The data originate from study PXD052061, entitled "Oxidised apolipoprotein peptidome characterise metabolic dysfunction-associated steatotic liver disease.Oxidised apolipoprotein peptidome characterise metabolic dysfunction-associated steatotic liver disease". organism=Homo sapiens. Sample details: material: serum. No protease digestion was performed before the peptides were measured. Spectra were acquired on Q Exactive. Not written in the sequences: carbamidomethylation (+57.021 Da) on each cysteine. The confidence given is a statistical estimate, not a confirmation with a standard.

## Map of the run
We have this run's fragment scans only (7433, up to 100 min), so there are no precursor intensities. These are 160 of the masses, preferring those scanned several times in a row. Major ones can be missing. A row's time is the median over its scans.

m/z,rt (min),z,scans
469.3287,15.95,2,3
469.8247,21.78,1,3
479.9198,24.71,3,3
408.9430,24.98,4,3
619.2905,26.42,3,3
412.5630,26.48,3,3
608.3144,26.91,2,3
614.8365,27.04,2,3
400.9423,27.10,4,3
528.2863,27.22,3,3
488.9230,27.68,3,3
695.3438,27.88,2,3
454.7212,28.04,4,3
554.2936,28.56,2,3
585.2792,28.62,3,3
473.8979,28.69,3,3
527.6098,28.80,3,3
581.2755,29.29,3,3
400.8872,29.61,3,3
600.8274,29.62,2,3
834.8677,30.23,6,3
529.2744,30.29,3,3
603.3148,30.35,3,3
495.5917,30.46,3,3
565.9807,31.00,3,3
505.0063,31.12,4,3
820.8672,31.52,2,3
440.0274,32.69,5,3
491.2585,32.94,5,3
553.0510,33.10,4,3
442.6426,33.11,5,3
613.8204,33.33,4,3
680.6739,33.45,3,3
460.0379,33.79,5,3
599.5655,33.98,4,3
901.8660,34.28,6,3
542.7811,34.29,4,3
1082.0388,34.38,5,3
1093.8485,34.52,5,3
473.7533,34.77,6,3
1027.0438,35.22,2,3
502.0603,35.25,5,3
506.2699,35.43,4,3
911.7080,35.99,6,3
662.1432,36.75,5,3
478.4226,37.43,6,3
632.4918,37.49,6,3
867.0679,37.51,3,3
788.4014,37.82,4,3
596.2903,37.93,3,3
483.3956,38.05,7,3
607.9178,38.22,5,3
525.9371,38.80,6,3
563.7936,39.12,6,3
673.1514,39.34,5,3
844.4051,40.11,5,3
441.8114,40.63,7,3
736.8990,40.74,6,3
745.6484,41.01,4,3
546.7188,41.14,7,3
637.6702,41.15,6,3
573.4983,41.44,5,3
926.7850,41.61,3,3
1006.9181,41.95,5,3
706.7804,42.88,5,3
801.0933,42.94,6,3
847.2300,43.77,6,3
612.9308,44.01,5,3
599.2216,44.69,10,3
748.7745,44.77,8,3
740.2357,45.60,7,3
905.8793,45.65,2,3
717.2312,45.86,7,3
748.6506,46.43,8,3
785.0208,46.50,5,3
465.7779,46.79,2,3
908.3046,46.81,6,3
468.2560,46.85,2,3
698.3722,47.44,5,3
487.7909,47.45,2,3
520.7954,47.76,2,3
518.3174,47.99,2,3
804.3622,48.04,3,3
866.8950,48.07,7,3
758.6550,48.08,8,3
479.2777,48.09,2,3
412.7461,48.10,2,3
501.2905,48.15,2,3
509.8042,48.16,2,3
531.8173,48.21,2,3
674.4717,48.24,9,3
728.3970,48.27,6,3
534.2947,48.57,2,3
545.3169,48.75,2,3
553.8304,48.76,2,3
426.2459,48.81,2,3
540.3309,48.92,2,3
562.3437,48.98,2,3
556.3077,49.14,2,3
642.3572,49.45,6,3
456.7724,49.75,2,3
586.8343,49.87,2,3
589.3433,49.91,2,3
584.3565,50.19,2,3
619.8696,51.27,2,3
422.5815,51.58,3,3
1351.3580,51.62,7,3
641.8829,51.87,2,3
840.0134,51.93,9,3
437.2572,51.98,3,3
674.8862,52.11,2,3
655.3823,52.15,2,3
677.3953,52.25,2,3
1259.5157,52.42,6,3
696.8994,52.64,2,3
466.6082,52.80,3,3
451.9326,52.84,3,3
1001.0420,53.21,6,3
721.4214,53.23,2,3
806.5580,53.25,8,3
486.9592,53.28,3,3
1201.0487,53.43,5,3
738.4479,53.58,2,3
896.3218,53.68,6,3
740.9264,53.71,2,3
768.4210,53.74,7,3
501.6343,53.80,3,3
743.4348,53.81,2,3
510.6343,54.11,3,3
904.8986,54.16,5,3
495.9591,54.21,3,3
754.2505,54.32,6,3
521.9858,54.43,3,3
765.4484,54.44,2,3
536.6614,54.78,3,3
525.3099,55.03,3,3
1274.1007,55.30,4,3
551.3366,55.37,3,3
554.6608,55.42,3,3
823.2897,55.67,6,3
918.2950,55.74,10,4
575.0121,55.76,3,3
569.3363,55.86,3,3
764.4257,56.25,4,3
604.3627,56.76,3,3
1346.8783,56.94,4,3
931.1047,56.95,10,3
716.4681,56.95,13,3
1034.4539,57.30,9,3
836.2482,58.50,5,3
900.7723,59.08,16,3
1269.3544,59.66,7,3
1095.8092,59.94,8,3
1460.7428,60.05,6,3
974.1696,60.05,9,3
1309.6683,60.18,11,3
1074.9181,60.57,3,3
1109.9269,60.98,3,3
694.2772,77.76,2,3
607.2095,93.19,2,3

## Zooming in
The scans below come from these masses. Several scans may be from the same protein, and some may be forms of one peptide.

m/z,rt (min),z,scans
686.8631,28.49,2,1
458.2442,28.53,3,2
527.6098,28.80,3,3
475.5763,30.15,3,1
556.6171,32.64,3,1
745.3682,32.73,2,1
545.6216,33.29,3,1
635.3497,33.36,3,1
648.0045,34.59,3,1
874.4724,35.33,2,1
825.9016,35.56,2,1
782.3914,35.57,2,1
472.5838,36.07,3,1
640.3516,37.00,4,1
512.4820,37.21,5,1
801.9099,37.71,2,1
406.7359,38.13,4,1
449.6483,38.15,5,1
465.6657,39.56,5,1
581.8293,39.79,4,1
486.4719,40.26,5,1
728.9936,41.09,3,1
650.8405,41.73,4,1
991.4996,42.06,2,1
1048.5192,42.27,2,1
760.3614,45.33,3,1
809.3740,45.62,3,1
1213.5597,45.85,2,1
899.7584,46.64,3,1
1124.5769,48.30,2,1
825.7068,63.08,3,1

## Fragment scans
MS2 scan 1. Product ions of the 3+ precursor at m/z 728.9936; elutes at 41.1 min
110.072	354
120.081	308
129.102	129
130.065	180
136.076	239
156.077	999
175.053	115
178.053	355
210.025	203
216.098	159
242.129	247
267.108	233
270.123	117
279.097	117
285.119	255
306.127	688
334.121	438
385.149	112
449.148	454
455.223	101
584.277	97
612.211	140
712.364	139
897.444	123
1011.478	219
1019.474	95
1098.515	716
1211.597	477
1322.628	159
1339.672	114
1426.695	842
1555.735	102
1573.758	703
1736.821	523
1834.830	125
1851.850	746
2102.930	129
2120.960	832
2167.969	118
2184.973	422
Peptide: M(+15.99)WDYFSQLSNNAKEAVEH (very high, 99%)
Matched peaks:
y1: 156.077
y2: 285.119
y4: 455.223
y6: 712.364
y8: 897.444
y9: 1011.478
y10: 1098.515
y11: 1211.597
y13: 1426.695
y14: 1573.758
y15: 1736.821
y16: 1851.850
y17++: 1019.474
b2: 334.121
b3: 449.148
b4: 612.211
y2-H2O: 267.108
y12-NH3: 1322.628
y14-H2O: 1555.735
y16-NH3: 1834.830
b2-CH4SO: 270.123
b3-CH4SO: 385.149
a2: 306.127
precursor: 2184.973
internal SQ: 216.098
internal DY: 279.097
imm H: 110.072
imm F: 120.081
imm Y: 136.076

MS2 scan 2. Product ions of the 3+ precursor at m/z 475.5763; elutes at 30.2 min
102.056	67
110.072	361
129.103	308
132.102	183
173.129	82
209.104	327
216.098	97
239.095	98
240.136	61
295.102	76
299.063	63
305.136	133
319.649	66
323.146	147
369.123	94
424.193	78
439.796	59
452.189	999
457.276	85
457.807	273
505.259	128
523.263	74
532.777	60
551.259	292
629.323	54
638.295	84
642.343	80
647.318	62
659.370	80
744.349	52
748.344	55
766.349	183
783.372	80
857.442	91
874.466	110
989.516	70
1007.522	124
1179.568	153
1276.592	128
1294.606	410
Peptide: HANEVSQKIGDNL (very high, 99%)
Matched peaks:
y1: 132.102
y6: 659.370
y8: 874.466
b2: 209.104
b3: 323.146
b4: 452.189
b5: 551.259
b6: 638.295
b6++: 319.649
b7: 766.349
b9: 1007.522
b10++: 532.777
b11: 1179.568
b12++: 647.318
y6-NH3: 642.343
y8-NH3: 857.442
b3-H2O: 305.136
b7-H2O: 748.344
b9-H2O: 989.516
b12-NH3: 1276.592
a4: 424.193
a5: 523.263
internal SQ: 216.098
internal SQKI: 457.276
imm E: 102.056
imm H: 110.072

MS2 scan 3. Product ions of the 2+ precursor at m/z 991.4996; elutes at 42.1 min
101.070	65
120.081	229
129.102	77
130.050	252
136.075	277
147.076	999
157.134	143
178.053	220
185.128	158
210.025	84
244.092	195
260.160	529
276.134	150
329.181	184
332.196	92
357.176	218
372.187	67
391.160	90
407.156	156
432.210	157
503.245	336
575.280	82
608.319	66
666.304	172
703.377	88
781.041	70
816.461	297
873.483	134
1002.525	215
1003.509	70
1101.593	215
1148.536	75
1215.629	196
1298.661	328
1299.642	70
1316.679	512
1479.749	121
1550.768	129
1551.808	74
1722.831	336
Peptide: ALFQDKLGEVNTYAGDLQ (very high, 99%)
Matched peaks:
y1: 147.076
y2: 260.160
y4: 432.210
y5: 503.245
y6: 666.304
b2: 185.128
b3: 332.196
b5: 575.280
b6: 703.377
b7: 816.461
b8: 873.483
b9: 1002.525
b10: 1101.593
b11: 1215.629
b11++: 608.319
b12: 1316.679
b13: 1479.749
b16: 1722.831
y1-NH3: 130.050
y3-H2O: 357.176
b12-H2O: 1298.661
a2: 157.134
internal QD: 244.092
internal FQ: 276.134
internal QDK: 372.187
internal FQD: 391.160
internal YAGD: 407.156
imm Q: 101.070
imm F: 120.081
imm Y: 136.075

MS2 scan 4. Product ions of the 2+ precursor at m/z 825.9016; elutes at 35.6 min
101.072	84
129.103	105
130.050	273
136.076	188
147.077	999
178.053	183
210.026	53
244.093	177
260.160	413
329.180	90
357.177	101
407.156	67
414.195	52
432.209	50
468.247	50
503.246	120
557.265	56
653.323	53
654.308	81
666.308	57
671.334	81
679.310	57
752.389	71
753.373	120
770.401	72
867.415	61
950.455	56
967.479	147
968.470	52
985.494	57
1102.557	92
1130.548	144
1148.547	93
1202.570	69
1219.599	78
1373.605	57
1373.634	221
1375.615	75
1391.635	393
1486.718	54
Relative to scan 3, the neutral mass is about 331.20 Da lighter. Recurring here: scan 3's y1, y2, y4, y5 and y6. Shifted by that mass: scan 3's b9 to 671.334 (b6 here), b10 to 770.401 (b7 here), b12 to 985.494 (b9 here), b13 to 1148.547 (b10 here), b16 to 1391.635 (b13 here).
Peptide: QDKLGEVNTYAGDLQ (very high, 99%)
Matched peaks:
y1: 147.077
y2: 260.160
y4: 432.209
y5: 503.246
y6: 666.308
b2: 244.093
b6: 671.334
b7: 770.401
b9: 985.494
b10: 1148.547
b11: 1219.599
b13: 1391.635
y1-NH3: 130.050
y3-H2O: 357.177
y4-H2O: 414.195
b4-NH3: 468.247
b6-H2O: 653.323
b6-NH3: 654.308
b7-H2O: 752.389
b7-NH3: 753.373
b8-NH3: 867.415
b9-H2O: 967.479
b9-NH3: 968.470
b10-H2O: 1130.548
b11-NH3: 1202.570
b13-H2O: 1373.634
b14-H2O: 1486.718
a1: 101.072
internal YAGD: 407.156
imm Y: 136.076

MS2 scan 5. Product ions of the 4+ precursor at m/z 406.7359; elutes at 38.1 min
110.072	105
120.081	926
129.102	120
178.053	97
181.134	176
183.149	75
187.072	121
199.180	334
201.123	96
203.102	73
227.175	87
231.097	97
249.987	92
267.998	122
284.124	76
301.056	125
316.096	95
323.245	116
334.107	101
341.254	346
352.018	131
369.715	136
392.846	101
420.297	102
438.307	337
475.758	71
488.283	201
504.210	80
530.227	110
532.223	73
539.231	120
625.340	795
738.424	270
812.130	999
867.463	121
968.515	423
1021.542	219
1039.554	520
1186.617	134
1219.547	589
Peptide: KLVPFATELHERLA (very high, 99%)
Matched peaks:
y4: 488.283
y5: 625.340
y6: 738.424
y6++: 369.715
y7: 867.463
y8: 968.515
y9: 1039.554
y10: 1186.617
b3: 341.254
b4: 438.307
y8-H2O++: 475.758
y9-H2O: 1021.542
b3-H2O: 323.245
b4-H2O: 420.297
internal TE-CO: 203.102
internal TE: 231.097
imm H: 110.072
imm F: 120.081

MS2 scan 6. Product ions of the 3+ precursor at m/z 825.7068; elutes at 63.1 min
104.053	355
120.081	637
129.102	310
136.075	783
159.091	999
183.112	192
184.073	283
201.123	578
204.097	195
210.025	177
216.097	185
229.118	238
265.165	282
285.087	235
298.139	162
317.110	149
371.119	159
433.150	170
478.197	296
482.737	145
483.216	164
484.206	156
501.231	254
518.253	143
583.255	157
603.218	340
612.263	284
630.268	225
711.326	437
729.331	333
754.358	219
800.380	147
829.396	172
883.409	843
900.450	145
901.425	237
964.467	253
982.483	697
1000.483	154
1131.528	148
Peptide: EVSADQVATVMWDYFSQLSNNA (high, 90%)
Matched peaks:
y2: 204.097
y5: 518.253
b2: 229.118
b6: 630.268
b7: 729.331
b8: 800.380
b9: 901.425
b10: 1000.483
b11: 1131.528
y5-NH3: 501.231
b3-H2O: 298.139
b5-H2O: 484.206
b6-H2O: 612.263
b7-H2O: 711.326
b9-H2O: 883.409
b10-H2O: 982.483
a2: 201.123
internal SQ: 216.097
internal MWD: 433.150
imm M: 104.053
imm F: 120.081
imm Y: 136.075
imm W: 159.091

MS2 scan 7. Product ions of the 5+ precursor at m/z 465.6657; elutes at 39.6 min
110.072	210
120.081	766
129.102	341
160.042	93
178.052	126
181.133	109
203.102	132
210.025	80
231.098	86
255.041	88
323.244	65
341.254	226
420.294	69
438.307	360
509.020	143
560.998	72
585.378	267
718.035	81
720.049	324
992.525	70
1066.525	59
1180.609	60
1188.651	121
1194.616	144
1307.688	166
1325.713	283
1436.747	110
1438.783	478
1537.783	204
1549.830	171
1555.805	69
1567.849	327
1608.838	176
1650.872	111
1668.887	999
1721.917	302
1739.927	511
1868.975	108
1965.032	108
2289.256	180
Compared with scan 5, the neutral mass is about 700.38 Da heavier. The peaks in common include scan 5's b3 and b4. Moved by the same mass: scan 5's y4 to 1188.651 (y10 here), y5 to 1325.713 (y11 here), y6 to 1438.783 (y12 here), y7 to 1567.849 (y13 here), y8 to 1668.887 (y14 here).
Peptide: KLVPFATELHERLAKDSEKL (high, 90%)
Matched peaks:
y10: 1188.651
y11: 1325.713
y12: 1438.783
y13: 1567.849
y14: 1668.887
y15: 1739.927
y17++: 992.525
b3: 341.254
b4: 438.307
b5: 585.378
y13-H2O: 1549.830
y14-H2O: 1650.872
y15-H2O: 1721.917
y16-H2O: 1868.975
b3-H2O: 323.244
b4-H2O: 420.294
internal TE-CO: 203.102
internal TE: 231.098
imm H: 110.072
imm F: 120.081

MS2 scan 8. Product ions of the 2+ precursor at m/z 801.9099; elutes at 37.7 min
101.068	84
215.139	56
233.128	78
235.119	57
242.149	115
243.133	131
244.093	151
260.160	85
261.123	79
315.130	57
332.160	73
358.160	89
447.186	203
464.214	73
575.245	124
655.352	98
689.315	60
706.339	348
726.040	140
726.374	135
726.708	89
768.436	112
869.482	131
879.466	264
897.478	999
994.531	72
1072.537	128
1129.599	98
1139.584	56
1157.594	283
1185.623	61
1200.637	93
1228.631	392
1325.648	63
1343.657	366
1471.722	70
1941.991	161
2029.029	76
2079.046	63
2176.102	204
Peptide: ELQQRLEPYADQL (very high, 99%)
Matched peaks:
y2: 260.160
y6: 706.339
b2: 243.133
b5: 655.352
b6: 768.436
b7: 897.478
b8: 994.531
b9: 1157.594
b10: 1228.631
b11: 1343.657
b12: 1471.722
y2-H2O: 242.149
y3-NH3: 358.160
y6-NH3: 689.315
b7-H2O: 879.466
b9-H2O: 1139.584
b11-H2O: 1325.648
a2: 215.139
a7: 869.482
a9: 1129.599
a10: 1200.637
internal PY-CO: 233.128
internal DQ: 244.093
internal PY: 261.123
internal ADQ: 315.130
internal PYA: 332.160
internal PYAD: 447.186
internal PYADQ: 575.245

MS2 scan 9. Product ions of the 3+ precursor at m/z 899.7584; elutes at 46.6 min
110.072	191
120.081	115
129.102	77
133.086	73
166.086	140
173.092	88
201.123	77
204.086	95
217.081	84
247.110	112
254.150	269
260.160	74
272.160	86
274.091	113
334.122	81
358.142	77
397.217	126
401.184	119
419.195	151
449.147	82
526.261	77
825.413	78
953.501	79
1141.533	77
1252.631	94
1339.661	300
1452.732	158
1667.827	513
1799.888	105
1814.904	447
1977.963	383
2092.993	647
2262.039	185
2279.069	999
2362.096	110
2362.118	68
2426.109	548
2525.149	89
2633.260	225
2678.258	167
Peptide: ATVM(+15.99)WDYFSQLSNNAKEAVEHLQ (very high, 99%)
Matched peaks:
y2: 260.160
y3: 397.217
y4: 526.261
y7: 825.413
y8: 953.501
y11: 1252.631
y12: 1339.661
y13: 1452.732
y15: 1667.827
y16: 1814.904
y17: 1977.963
y18: 2092.993
y19: 2279.069
y20: 2426.109
y21: 2525.149
b2: 173.092
b3: 272.160
b4: 419.195
y19-NH3: 2262.039
y20-CH4SO: 2362.096
b3-H2O: 254.150
b4-H2O: 401.184
internal TV: 201.123
internal VM(+15.99): 247.110
internal M(+15.99)W: 334.122
internal M(+15.99)WD: 449.147
imm H: 110.072
imm F: 120.081

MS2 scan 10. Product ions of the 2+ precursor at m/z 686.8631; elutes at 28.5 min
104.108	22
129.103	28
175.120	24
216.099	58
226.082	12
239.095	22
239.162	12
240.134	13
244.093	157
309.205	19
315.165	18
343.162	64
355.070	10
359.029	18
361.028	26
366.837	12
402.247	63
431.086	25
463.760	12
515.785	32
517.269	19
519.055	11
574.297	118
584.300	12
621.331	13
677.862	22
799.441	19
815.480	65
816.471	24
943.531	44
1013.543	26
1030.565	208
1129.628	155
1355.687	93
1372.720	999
Peptide: NEVSQKIGDNLR (very high, 99%)
Matched peaks:
y1: 175.120
y3: 402.247
y4: 517.269
y5: 574.297
y7: 815.480
y8: 943.531
y9: 1030.565
y9++: 515.785
y10: 1129.628
b2: 244.093
b3: 343.162
b7: 799.441
y8-NH3++: 463.760
y9-NH3: 1013.543
y11-NH3++: 621.331
b2-H2O: 226.082
a2: 216.099
a3: 315.165
precursor-H2O++: 677.862
precursor: 1372.720

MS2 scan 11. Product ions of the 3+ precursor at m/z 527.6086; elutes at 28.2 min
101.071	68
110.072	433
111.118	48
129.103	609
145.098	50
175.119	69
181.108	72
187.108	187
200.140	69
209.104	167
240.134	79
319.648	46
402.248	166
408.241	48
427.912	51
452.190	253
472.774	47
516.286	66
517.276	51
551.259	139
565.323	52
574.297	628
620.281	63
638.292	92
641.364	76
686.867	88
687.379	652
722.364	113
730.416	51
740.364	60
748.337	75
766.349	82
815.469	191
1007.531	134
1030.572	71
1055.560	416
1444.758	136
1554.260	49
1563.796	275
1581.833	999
Relative to scan 2, this peptide measures about 156.10 Da heavier. Shared peaks include that scan's b2, b4, b5, b6, b6++, b7 and b9. Moved by the same mass: scan 2's y6 to 815.469 (y7 here), y8 to 1030.572 (y9 here).
Peptide: HANEVSQKIGDNLR (very high, 99%)
Matched peaks:
y1: 175.119
y3: 402.248
y4: 517.276
y5: 574.297
y6: 687.379
y7: 815.469
y7++: 408.241
y9: 1030.572
y10++: 565.323
y12++: 686.867
b2: 209.104
b4: 452.190
b5: 551.259
b6: 638.292
b6++: 319.648
b7: 766.349
b9: 1007.531
b6-H2O: 620.281
b7-H2O: 748.337
a2: 181.108
internal VS: 187.108
imm Q: 101.071
imm H: 110.072

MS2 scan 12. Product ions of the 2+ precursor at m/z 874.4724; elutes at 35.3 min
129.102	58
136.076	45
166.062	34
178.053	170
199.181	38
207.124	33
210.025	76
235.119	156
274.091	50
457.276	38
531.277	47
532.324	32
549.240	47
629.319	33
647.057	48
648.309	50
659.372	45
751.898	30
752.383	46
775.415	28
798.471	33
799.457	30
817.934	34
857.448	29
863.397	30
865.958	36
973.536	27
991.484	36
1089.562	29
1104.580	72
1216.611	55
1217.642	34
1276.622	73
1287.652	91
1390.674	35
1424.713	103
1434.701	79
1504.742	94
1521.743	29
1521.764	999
Against scan 2, the neutral mass is about 323.22 Da heavier. Recurring here: scan 2's y6. Shifted by that mass: that scan's b2 to 532.324 (b5 here), b4 to 775.415 (b7 here), b7 to 1089.562 (b10 here).
Peptide: LLPHANEVSQKIGDNL (very high, 99%)
Matched peaks:
y5: 531.277
y6: 659.372
y9: 973.536
y11: 1216.611
y12: 1287.652
y13: 1424.713
y14: 1521.764
y15++: 817.934
b5: 532.324
b7: 775.415
b10: 1089.562
b11: 1217.642
b14++: 751.898
y14-NH3: 1504.742
y14-H2O++: 752.383
b8-NH3: 857.448
a2: 199.181
precursor-NH3++: 865.958
internal PH-CO: 207.124
internal PH: 235.119
internal SQKI: 457.276
internal PHANE: 549.240
internal PHANEV: 648.309

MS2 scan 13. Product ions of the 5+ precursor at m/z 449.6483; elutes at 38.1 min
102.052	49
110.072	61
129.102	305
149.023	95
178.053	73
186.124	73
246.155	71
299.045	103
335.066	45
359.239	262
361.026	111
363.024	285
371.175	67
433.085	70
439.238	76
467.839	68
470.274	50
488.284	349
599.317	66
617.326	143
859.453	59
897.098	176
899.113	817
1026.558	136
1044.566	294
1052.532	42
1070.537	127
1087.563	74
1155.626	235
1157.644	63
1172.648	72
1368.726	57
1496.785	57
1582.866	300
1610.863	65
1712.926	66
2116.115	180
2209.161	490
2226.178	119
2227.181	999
Peptide: KDSEKLKEEIGKELEELRA (high, 90%)
Matched peaks:
y2: 246.155
y3: 359.239
y4: 488.284
y5: 617.326
y7: 859.453
y9: 1044.566
y10: 1157.644
y18: 2116.115
b9: 1087.563
y4-H2O: 470.274
y5-H2O: 599.317
y9-H2O: 1026.558
b9-NH3: 1070.537
b12-NH3: 1368.726
b13-H2O: 1496.785
b14-NH3: 1610.863

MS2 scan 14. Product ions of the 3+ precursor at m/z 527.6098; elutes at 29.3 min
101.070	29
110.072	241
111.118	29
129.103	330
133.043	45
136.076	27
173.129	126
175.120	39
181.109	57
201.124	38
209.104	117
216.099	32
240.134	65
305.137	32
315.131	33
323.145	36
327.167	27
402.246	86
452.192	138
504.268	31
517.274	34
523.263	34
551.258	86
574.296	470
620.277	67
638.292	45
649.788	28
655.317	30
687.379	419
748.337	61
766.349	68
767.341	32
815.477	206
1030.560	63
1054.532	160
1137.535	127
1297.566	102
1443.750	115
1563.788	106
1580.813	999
The same precursor as scan 11. Recurring here: that scan's b7, y1, y3, y4, y5, y6, y7 and y9.
Peptide: HANEVSQKIGDNLR (very high, 99%)
Matched peaks:
y1: 175.120
y3: 402.246
y4: 517.274
y5: 574.296
y6: 687.379
y7: 815.477
y9: 1030.560
y13: 1443.750
b2: 209.104
b3: 323.145
b4: 452.192
b5: 551.258
b6: 638.292
b7: 766.349
b9++: 504.268
b3-H2O: 305.137
b6-H2O: 620.277
b7-H2O: 748.337
a2: 181.109
a5: 523.263
precursor: 1580.813
internal SQ: 216.099
internal ANE: 315.131
imm Q: 101.070
imm H: 110.072

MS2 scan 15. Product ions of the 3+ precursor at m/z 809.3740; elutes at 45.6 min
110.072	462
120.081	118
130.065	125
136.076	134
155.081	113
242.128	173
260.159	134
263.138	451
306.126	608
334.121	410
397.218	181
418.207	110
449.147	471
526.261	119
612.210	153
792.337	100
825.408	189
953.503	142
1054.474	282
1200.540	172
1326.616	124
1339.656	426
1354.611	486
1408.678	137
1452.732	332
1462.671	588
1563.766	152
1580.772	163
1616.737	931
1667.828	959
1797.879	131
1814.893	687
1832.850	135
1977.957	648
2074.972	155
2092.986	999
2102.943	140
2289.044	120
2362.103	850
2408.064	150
Against scan 1, this peptide measures about 241.14 Da heavier. Shared peaks include that scan's b2, b3 and b4. Moved by the same mass: scan 1's y1 to 397.218 (y3 here), y2 to 526.261 (y4 here), y6 to 953.503 (y8 here), y10 to 1339.656 (y12 here), y11 to 1452.732 (y13 here).
Peptide: M(+15.99)WDYFSQLSNNAKEAVEHLQ (very high, 98%)
Matched peaks:
y2: 260.159
y3: 397.218
y4: 526.261
y7: 825.408
y8: 953.503
y12: 1339.656
y13: 1452.732
y15: 1667.828
y16: 1814.893
y17: 1977.957
y18: 2092.986
b2: 334.121
b3: 449.147
b4: 612.210
y14-NH3: 1563.766
y16-NH3: 1797.879
y18-H2O: 2074.972
b18-CH4SO: 2102.943
a2: 306.126
imm H: 110.072
imm F: 120.081
imm Y: 136.076

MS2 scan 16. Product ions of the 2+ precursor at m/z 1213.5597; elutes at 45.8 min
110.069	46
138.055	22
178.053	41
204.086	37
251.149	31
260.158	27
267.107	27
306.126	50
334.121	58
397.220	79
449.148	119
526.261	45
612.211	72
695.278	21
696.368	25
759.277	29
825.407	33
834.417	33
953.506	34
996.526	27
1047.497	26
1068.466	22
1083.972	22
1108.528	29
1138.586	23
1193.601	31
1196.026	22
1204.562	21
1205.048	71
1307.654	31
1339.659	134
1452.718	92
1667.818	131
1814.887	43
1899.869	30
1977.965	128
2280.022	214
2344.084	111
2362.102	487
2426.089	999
Same neutral mass as scan 15, in a different charge state and at about the same time. Shared peaks include scan 15's y4, y7, y8, y12, y13, y15, y16 and y17.
Peptide: M(+15.99)WDYFSQLSNNAKEAVEHLQ (very high, 98%)
Matched peaks:
y2: 260.158
y3: 397.220
y4: 526.261
y6: 696.368
y7: 825.407
y8: 953.506
y10: 1138.586
y12: 1339.659
y13: 1452.718
y15: 1667.818
y15++: 834.417
y16: 1814.887
y17: 1977.965
b2: 334.121
b3: 449.148
b4: 612.211
b5: 759.277
b18++: 1083.972
b19: 2280.022
b5-CH4SO: 695.278
a2: 306.126
precursor-H2O++: 1204.562
precursor-NH3++: 1205.048
precursor: 2426.089
internal HL: 251.149
internal EH: 267.107
imm H: 110.069

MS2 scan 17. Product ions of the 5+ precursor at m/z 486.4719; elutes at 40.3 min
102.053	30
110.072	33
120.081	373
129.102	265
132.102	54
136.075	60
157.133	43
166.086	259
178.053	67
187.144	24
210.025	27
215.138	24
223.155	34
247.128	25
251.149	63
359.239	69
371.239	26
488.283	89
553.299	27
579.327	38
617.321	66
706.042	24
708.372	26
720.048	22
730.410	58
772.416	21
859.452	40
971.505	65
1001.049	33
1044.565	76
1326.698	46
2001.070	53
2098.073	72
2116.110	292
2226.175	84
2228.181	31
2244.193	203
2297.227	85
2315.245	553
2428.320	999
Relative to scan 13, this peptide measures about 184.12 Da heavier. The peaks in common include scan 13's y3, y4, y5, y7, y9 and y18.
Peptide: LAKDSEKLKEEIGKELEELRA (very high, 99%)
Matched peaks:
y3: 359.239
y4: 488.283
y5: 617.321
y6: 730.410
y7: 859.452
y9: 1044.565
y10++: 579.327
y12++: 708.372
y17: 2001.070
y17++: 1001.049
y18: 2116.110
y18+++: 706.042
y19: 2244.193
y20: 2315.245
b7: 772.416
y19-H2O: 2226.175
y20-H2O: 2297.227
a2: 157.133
precursor: 2428.320
imm E: 102.053

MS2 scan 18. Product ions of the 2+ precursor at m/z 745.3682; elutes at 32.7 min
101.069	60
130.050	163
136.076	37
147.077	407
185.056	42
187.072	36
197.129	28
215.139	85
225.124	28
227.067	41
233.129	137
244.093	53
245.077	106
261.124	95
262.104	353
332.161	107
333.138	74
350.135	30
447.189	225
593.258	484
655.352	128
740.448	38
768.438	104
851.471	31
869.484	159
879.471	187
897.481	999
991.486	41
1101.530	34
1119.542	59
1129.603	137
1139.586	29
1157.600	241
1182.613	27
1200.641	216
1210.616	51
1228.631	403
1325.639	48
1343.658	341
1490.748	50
Relative to scan 8, this peptide measures about 113.08 Da lighter. Recurring here: that scan's b5, b6, b7, b9, b10 and b11. Shifted by that mass: scan 8's y2 to 147.077 (y1 here), y6 to 593.258 (y5 here).
Peptide: ELQQRLEPYADQ (very high, 99%)
Matched peaks:
y1: 147.077
y2: 262.104
y3: 333.138
y5: 593.258
y8: 991.486
y9: 1119.542
b5: 655.352
b6: 768.438
b7: 897.481
b9: 1157.600
b10: 1228.631
b11: 1343.658
y1-NH3: 130.050
y2-H2O: 244.093
y2-NH3: 245.077
y9-H2O: 1101.530
b2-H2O: 225.124
b7-H2O: 879.471
b9-H2O: 1139.586
b10-H2O: 1210.616
b11-H2O: 1325.639
a2: 215.139
a7: 869.484
a9: 1129.603
a10: 1200.641
internal AD: 187.072
internal PY-CO: 233.129
internal PY: 261.124
internal PYA: 332.161
internal YAD: 350.135
internal PYAD: 447.189
imm Y: 136.076

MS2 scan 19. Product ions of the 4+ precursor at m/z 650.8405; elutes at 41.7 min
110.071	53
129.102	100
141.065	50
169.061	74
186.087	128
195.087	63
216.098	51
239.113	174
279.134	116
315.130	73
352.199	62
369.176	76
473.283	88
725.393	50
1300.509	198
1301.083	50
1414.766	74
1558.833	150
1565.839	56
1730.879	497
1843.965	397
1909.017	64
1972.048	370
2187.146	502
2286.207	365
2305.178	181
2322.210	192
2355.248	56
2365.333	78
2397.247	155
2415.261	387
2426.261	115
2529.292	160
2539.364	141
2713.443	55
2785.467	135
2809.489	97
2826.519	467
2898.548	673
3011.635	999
Peptide: ANEVSQKIGDNLRELQQRLEPY (high, 90%)
Matched peaks:
y2: 279.134
y12: 1558.833
y14: 1730.879
y15: 1843.965
y16: 1972.048
y18: 2187.146
y19: 2286.207
y20: 2415.261
y21: 2529.292
b2: 186.087
b3: 315.130
b20: 2322.210
y20-H2O: 2397.247
b2-NH3: 169.061
b20-NH3: 2305.178
internal SQ: 216.098

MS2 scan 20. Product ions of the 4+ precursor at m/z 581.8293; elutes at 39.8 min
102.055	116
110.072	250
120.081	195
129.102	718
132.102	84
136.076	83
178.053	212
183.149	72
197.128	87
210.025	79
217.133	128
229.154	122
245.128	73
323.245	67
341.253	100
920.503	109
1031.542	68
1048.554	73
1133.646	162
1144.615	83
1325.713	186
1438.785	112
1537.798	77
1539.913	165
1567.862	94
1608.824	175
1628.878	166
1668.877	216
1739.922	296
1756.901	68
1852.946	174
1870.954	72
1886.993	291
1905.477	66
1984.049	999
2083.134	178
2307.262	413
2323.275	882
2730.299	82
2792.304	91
The same neutral mass as scan 7, in a different charge state and at about the same time. Recurring here: that scan's b3, y11, y12, y13, y14 and y15.
Peptide: KLVPFATELHERLAKDSEKL (high, 90%)
Matched peaks:
y1: 132.102
y11: 1325.713
y12: 1438.785
y13: 1567.862
y14: 1668.877
y15: 1739.922
y16: 1886.993
y17: 1984.049
y18: 2083.134
b3: 341.253
b3-H2O: 323.245
imm E: 102.055
imm H: 110.072
imm F: 120.081

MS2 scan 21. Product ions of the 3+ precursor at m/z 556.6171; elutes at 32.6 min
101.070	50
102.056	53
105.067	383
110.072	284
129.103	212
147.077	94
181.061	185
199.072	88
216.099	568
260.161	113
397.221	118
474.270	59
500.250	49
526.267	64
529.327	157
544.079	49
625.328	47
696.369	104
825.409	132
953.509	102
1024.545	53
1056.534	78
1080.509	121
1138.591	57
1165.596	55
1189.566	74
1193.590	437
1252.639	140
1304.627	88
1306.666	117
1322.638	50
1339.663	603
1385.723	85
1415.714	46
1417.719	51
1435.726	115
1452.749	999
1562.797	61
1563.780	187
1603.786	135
Against scan 15, the neutral mass is about 758.27 Da lighter. Shared peaks include scan 15's y2, y3, y4, y7, y8, y12 and y13.
Peptide: SQLSNNAKEAVEHLQ (very high, 99%)
Matched peaks:
y1: 147.077
y2: 260.161
y3: 397.221
y4: 526.267
y5: 625.328
y6: 696.369
y7: 825.409
y8: 953.509
y9: 1024.545
y10: 1138.591
y11: 1252.639
y12: 1339.663
y13: 1452.749
b2: 216.099
y12-NH3: 1322.638
y13-NH3: 1435.726
y14-H2O: 1562.797
y14-NH3: 1563.780
b2-NH3: 199.072
imm Q: 101.070
imm E: 102.056
imm H: 110.072

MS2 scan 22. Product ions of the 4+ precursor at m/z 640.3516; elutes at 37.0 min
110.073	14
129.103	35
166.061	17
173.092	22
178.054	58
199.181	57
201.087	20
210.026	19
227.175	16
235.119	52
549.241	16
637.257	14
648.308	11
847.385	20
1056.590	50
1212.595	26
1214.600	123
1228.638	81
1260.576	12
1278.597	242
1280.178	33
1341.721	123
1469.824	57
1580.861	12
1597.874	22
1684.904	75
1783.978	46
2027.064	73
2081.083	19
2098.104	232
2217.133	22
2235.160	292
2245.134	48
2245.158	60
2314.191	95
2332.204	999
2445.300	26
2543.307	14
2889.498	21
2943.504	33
Compared with scan 12, the neutral mass is about 810.45 Da heavier. Shifted by that mass: scan 12's y5 to 1341.721 (y11 here), y6 to 1469.824 (y12 here), y9 to 1783.978 (y15 here), y11 to 2027.064 (y17 here), y12 to 2098.104 (y18 here).
Peptide: LLPHANEVSQKIGDNLRELQQR (very high, 99%)
Matched peaks:
y8: 1056.590
y10: 1228.638
y11: 1341.721
y12: 1469.824
y13: 1597.874
y14: 1684.904
y15: 1783.978
y17: 2027.064
y18: 2098.104
y19: 2235.160
y20: 2332.204
y21: 2445.300
b2: 227.175
y13-NH3: 1580.861
y18-NH3: 2081.083
y19-H2O: 2217.133
y20-H2O: 2314.191
a2: 199.181
internal PH: 235.119
internal PHANE: 549.241
internal PHANEV: 648.308
imm H: 110.073

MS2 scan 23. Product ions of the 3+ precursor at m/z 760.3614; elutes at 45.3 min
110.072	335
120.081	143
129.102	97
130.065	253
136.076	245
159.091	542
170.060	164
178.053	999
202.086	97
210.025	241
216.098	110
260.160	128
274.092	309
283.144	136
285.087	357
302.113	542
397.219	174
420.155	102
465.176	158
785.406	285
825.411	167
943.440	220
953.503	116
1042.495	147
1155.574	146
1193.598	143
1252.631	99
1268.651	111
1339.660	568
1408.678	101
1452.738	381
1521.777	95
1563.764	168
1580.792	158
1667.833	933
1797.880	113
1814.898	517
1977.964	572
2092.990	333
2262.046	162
Against scan 21, this peptide measures about 611.23 Da heavier. Shared peaks include scan 21's y2, y3, y7, y8, y11, y12 and y13.
Peptide: WDYFSQLSNNAKEAVEHLQ (very high, 99%)
Matched peaks:
y2: 260.160
y3: 397.219
y7: 825.411
y8: 953.503
y11: 1252.631
y12: 1339.660
y13: 1452.738
y14: 1580.792
y15: 1667.833
y16: 1814.898
y17: 1977.964
y18: 2092.990
b2: 302.113
b3: 465.176
y14-NH3: 1563.764
y16-NH3: 1797.880
internal SQ: 216.098
imm H: 110.072
imm F: 120.081
imm Y: 136.076
imm W: 159.091

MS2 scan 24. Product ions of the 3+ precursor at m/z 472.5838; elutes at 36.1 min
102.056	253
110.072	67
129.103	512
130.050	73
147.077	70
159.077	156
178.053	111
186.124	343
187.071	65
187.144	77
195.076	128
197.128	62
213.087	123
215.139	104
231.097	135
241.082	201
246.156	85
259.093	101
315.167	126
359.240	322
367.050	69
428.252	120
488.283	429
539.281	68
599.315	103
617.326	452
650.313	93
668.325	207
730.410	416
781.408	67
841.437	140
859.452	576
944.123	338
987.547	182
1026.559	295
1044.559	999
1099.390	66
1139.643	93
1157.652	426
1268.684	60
Against scan 13, the neutral mass is about 828.48 Da lighter. Shared peaks include scan 13's y2, y3, y4, y5, y7, y9 and y10. Moved by the same mass: scan 13's b9 to 259.093 (b2 here).
Peptide: EEIGKELEELRA (very high, 99%)
Matched peaks:
y2: 246.156
y3: 359.240
y4: 488.283
y5: 617.326
y6: 730.410
y7: 859.452
y8: 987.547
y9: 1044.559
y10: 1157.652
b2: 259.093
y5-H2O: 599.315
y7-H2O: 841.437
y9-H2O: 1026.559
y10-H2O: 1139.643
y11-H2O: 1268.684
b2-H2O: 241.082
b5-H2O: 539.281
b6-H2O: 668.325
b7-H2O: 781.408
a1: 102.056
a2: 231.097
internal GK: 186.124
internal GKE: 315.167
internal EIGK: 428.252

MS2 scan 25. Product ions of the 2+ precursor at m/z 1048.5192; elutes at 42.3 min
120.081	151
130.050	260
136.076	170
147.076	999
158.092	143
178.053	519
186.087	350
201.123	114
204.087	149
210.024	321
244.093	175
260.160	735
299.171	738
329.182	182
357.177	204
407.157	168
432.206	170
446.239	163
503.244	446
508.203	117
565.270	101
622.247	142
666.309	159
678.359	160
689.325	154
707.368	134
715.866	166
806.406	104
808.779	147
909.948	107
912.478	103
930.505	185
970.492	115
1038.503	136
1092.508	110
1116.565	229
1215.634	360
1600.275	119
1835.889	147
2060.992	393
Against scan 3, this peptide measures about 114.04 Da heavier. Shared peaks include that scan's y1, y2, y4, y5 and y6. Moved by the same mass: scan 3's b2 to 299.171 (b3 here), b3 to 446.239 (b4 here), b5 to 689.325 (b6 here), b7 to 930.505 (b8 here), b9 to 1116.565 (b10 here).
Peptide: NALFQDKLGEVNTYAGDLQ (very high, 99%)
Matched peaks:
y1: 147.076
y2: 260.160
y4: 432.206
y5: 503.244
y6: 666.309
b2: 186.087
b3: 299.171
b4: 446.239
b6: 689.325
b8: 930.505
b10: 1116.565
b11: 1215.634
b13++: 715.866
y1-NH3: 130.050
y3-H2O: 357.177
b9-NH3: 970.492
a2: 158.092
internal QD: 244.093
internal YAGD: 407.157
imm F: 120.081
imm Y: 136.076

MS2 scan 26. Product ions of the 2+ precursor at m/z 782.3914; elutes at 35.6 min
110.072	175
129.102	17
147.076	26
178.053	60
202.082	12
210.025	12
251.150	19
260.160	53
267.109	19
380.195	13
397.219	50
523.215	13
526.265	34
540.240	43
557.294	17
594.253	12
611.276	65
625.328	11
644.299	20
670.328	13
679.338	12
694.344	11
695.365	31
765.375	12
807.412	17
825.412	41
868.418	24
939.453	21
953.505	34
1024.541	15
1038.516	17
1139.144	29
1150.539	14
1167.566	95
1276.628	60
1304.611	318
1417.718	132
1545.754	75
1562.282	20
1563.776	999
Compared with scan 21, the neutral mass is about 104.06 Da lighter. Shared peaks include scan 21's y1, y2, y3, y4, y5, y7, y8 and y9.
Peptide: (-17.03)-QLSNNAKEAVEHLQ (very high, 99%)
Matched peaks:
y1: 147.076
y2: 260.160
y3: 397.219
y4: 526.265
y5: 625.328
y7: 825.412
y8: 953.505
y9: 1024.541
y12++: 670.328
b5: 540.240
b6: 611.276
b8: 868.418
b9: 939.453
b10: 1038.516
b11: 1167.566
b12: 1304.611
b13: 1417.718
y3-NH3: 380.195
y6-NH3: 679.338
y7-H2O: 807.412
b5-NH3: 523.215
b6-NH3: 594.253
b11-NH3: 1150.539
b12-NH3++: 644.299
a12: 1276.628
precursor: 1563.776
internal SN: 202.082
internal HL: 251.150
internal EH: 267.109
imm H: 110.072

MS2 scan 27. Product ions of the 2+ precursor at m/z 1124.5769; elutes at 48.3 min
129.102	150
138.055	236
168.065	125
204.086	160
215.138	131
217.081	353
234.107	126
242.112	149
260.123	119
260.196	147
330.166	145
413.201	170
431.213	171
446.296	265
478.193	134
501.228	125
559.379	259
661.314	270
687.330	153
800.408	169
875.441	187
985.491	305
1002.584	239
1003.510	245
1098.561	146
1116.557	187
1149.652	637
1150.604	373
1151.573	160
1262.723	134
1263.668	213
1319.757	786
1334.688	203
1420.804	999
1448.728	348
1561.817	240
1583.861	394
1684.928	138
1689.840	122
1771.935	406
Peptide: SELTQQLNALFQDKLGEVNT (very high, 99%)
Matched peaks:
y2: 234.107
y8: 875.441
y9: 1003.510
y11: 1263.668
y12: 1334.688
y13: 1448.728
y14: 1561.817
b2: 217.081
b3: 330.166
b4: 431.213
b6: 687.330
b7: 800.408
b9: 985.491
b10: 1098.561
y5-H2O: 501.228
b4-H2O: 413.201

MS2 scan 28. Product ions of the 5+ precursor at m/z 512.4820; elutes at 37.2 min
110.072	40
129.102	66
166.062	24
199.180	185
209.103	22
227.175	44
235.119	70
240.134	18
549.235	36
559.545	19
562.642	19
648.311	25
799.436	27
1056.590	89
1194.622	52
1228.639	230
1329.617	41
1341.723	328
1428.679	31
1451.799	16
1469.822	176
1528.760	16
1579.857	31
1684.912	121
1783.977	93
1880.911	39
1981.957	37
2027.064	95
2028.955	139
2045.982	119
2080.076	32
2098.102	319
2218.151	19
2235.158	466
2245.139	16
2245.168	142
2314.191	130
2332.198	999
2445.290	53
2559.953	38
The same neutral mass as scan 22, in a different charge state and at about the same time. The peaks in common include that scan's y12, y14, y15, y17, y18, y19, y20 and y21.
Peptide: LLPHANEVSQKIGDNLRELQQR (very high, 99%)
Matched peaks:
y8: 1056.590
y10: 1228.639
y11: 1341.723
y12: 1469.822
y13++: 799.436
y14: 1684.912
y15: 1783.977
y17: 2027.064
y18: 2098.102
y19: 2235.158
y20: 2332.198
y21: 2445.290
b2: 227.175
y12-H2O: 1451.799
y13-H2O: 1579.857
y18-H2O: 2080.076
y20-H2O: 2314.191
a2: 199.180
internal HA: 209.103
internal PH: 235.119
internal PHANEV: 648.311
imm H: 110.072

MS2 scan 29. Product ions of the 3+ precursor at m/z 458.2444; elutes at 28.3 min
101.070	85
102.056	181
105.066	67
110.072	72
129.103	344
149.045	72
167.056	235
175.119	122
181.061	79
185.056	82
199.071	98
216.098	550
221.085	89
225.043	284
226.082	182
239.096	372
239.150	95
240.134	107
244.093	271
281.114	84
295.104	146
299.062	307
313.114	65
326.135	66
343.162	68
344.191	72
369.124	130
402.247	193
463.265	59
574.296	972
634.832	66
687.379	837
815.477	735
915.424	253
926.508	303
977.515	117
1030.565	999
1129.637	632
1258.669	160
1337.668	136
The same neutral mass as scan 10, at another charge and at about the same time. Recurring here: scan 10's b2, b3, y1, y3, y5, y7, y9 and y10.
Peptide: NEVSQKIGDNLR (very high, 99%)
Matched peaks:
y1: 175.119
y3: 402.247
y5: 574.296
y6: 687.379
y6++: 344.191
y7: 815.477
y9: 1030.565
y10: 1129.637
y11: 1258.669
b2: 244.093
b3: 343.162
y8-NH3: 926.508
y8-H2O++: 463.265
b2-H2O: 226.082
b3-NH3: 326.135
a2: 216.098
imm Q: 101.070
imm E: 102.056

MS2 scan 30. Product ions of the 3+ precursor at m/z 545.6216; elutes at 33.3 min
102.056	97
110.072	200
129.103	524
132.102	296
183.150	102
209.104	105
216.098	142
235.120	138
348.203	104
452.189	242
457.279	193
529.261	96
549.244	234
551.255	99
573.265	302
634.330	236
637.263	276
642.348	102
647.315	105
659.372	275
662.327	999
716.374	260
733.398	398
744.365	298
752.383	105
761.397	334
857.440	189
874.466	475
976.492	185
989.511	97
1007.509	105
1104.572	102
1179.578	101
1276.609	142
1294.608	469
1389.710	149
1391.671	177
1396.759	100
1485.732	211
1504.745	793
Against scan 12, the neutral mass is about 113.09 Da lighter. The peaks in common include that scan's y6. Shifted by that mass: that scan's b7 to 662.327 (b6 here), b10 to 976.492 (b9 here), b11 to 1104.572 (b10 here).
Peptide: LPHANEVSQKIGDNL (very high, 99%)
Matched peaks:
y1: 132.102
y6: 659.372
y8: 874.466
b3: 348.203
b6: 662.327
b7: 761.397
b9: 976.492
b10: 1104.572
b13: 1389.710
b14++: 752.383
y6-NH3: 642.348
y8-NH3: 857.440
y14-NH3: 1504.745
b7-NH3: 744.365
b14-H2O: 1485.732
a2: 183.150
a6: 634.330
a7: 733.398
internal HA: 209.104
internal SQ: 216.098
internal PH: 235.120
internal HANE: 452.189
internal SQKI: 457.279
internal PHANE: 549.244
imm E: 102.056
imm H: 110.072

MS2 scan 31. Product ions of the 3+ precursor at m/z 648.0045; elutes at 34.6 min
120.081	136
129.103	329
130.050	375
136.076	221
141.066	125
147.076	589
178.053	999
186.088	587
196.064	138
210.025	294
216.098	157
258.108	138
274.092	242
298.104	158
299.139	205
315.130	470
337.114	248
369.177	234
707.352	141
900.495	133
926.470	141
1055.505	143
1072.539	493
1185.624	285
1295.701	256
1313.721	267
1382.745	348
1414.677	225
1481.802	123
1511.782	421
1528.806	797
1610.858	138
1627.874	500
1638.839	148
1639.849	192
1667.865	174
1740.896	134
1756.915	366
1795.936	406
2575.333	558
Compared with scan 19, the neutral mass is about 658.34 Da lighter. Recurring here: that scan's b2 and b3. Moved by the same mass: scan 19's y12 to 900.495 (y7 here), y14 to 1072.539 (y9 here), y15 to 1185.624 (y10 here), y16 to 1313.721 (y11 here), y18 to 1528.806 (y13 here).
Peptide: ANEVSQKIGDNLRELQQ (very high, 99%)
Matched peaks:
y1: 147.076
y7: 900.495
y9: 1072.539
y10: 1185.624
y11: 1313.721
y13: 1528.806
y14: 1627.874
y15: 1756.915
b2: 186.088
b3: 315.130
b15: 1667.865
b16: 1795.936
y1-NH3: 130.050
y2-NH3: 258.108
y9-NH3: 1055.505
y11-H2O: 1295.701
y13-NH3: 1511.782
y14-NH3: 1610.858
b3-NH3: 298.104
internal SQ: 216.098

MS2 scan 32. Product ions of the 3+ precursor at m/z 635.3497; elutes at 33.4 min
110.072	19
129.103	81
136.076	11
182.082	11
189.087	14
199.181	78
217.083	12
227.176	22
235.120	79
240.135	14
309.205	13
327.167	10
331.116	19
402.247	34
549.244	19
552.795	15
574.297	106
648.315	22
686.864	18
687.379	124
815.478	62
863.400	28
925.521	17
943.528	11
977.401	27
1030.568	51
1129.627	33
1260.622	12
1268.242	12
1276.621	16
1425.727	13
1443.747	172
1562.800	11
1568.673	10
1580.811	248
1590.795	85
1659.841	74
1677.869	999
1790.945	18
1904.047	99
Against scan 12, the neutral mass is about 156.10 Da heavier. Moved by the same mass: scan 12's y5 to 687.379 (y6 here), y6 to 815.478 (y7 here), y9 to 1129.627 (y10 here), y12 to 1443.747 (y13 here), y13 to 1580.811 (y14 here).
Peptide: LLPHANEVSQKIGDNLR (very high, 99%)
Matched peaks:
y3: 402.247
y5: 574.297
y6: 687.379
y7: 815.478
y8: 943.528
y9: 1030.568
y10: 1129.627
y12++: 686.864
y13: 1443.747
y14: 1580.811
y15: 1677.869
y16: 1790.945
b2: 227.176
y8-H2O: 925.521
y13-H2O: 1425.727
y14-H2O: 1562.800
y15-H2O: 1659.841
a2: 199.181
precursor: 1904.047
internal PH: 235.120
internal PHANE: 549.244
internal PHANEV: 648.315
imm H: 110.072

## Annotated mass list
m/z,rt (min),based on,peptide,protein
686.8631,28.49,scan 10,NEVSQKIGDNLR,APOA4
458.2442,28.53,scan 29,NEVSQKIGDNLR,APOA4
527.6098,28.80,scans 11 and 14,HANEVSQKIGDNLR,APOA4
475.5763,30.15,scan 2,HANEVSQKIGDNL,APOA4
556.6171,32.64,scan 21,SQLSNNAKEAVEHLQ,APOA4
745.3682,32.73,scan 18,ELQQRLEPYADQ,APOA4
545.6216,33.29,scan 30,LPHANEVSQKIGDNL,APOA4
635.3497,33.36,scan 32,LLPHANEVSQKIGDNLR,APOA4
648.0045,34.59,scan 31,ANEVSQKIGDNLRELQQ,APOA4
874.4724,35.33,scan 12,LLPHANEVSQKIGDNL,APOA4
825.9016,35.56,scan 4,QDKLGEVNTYAGDLQ,APOA4
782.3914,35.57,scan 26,(-17.03)-QLSNNAKEAVEHLQ,APOA4
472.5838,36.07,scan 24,EEIGKELEELRA,APOA4
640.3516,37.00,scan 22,LLPHANEVSQKIGDNLRELQQR,APOA4
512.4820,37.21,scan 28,LLPHANEVSQKIGDNLRELQQR,APOA4
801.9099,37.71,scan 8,ELQQRLEPYADQL,APOA4
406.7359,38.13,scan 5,KLVPFATELHERLA,APOA4
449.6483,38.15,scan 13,KDSEKLKEEIGKELEELRA,APOA4
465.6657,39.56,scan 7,KLVPFATELHERLAKDSEKL,APOA4
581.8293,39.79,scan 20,KLVPFATELHERLAKDSEKL,APOA4
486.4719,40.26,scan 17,LAKDSEKLKEEIGKELEELRA,APOA4
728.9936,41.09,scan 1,M(+15.99)WDYFSQLSNNAKEAVEH,APOA4
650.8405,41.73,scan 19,ANEVSQKIGDNLRELQQRLEPY,APOA4
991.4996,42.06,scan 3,ALFQDKLGEVNTYAGDLQ,APOA4
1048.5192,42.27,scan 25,NALFQDKLGEVNTYAGDLQ,APOA4
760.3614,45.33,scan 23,WDYFSQLSNNAKEAVEHLQ,APOA4
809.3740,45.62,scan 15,M(+15.99)WDYFSQLSNNAKEAVEHLQ,APOA4
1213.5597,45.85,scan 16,M(+15.99)WDYFSQLSNNAKEAVEHLQ,APOA4
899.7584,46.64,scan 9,ATVM(+15.99)WDYFSQLSNNAKEAVEHLQ,APOA4
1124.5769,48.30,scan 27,SELTQQLNALFQDKLGEVNT,APOA4
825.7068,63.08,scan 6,EVSADQVATVMWDYFSQLSNNA,APOA4

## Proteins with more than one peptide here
- Scans 1, 2, 3, 4, 5, 6, 7, 8, 9, 10, 11, 12, 13, 14, 15, 16, 17, 18, 19, 20, 21, 22, 23, 24, 25, 26, 27, 28, 29, 30, 31 and 32: 27 peptides of Apolipoprotein A-IV (APOA4, P06727). These scans cover residues 21-50, 52-77, 79-111 and 113-142 of its 396 residues.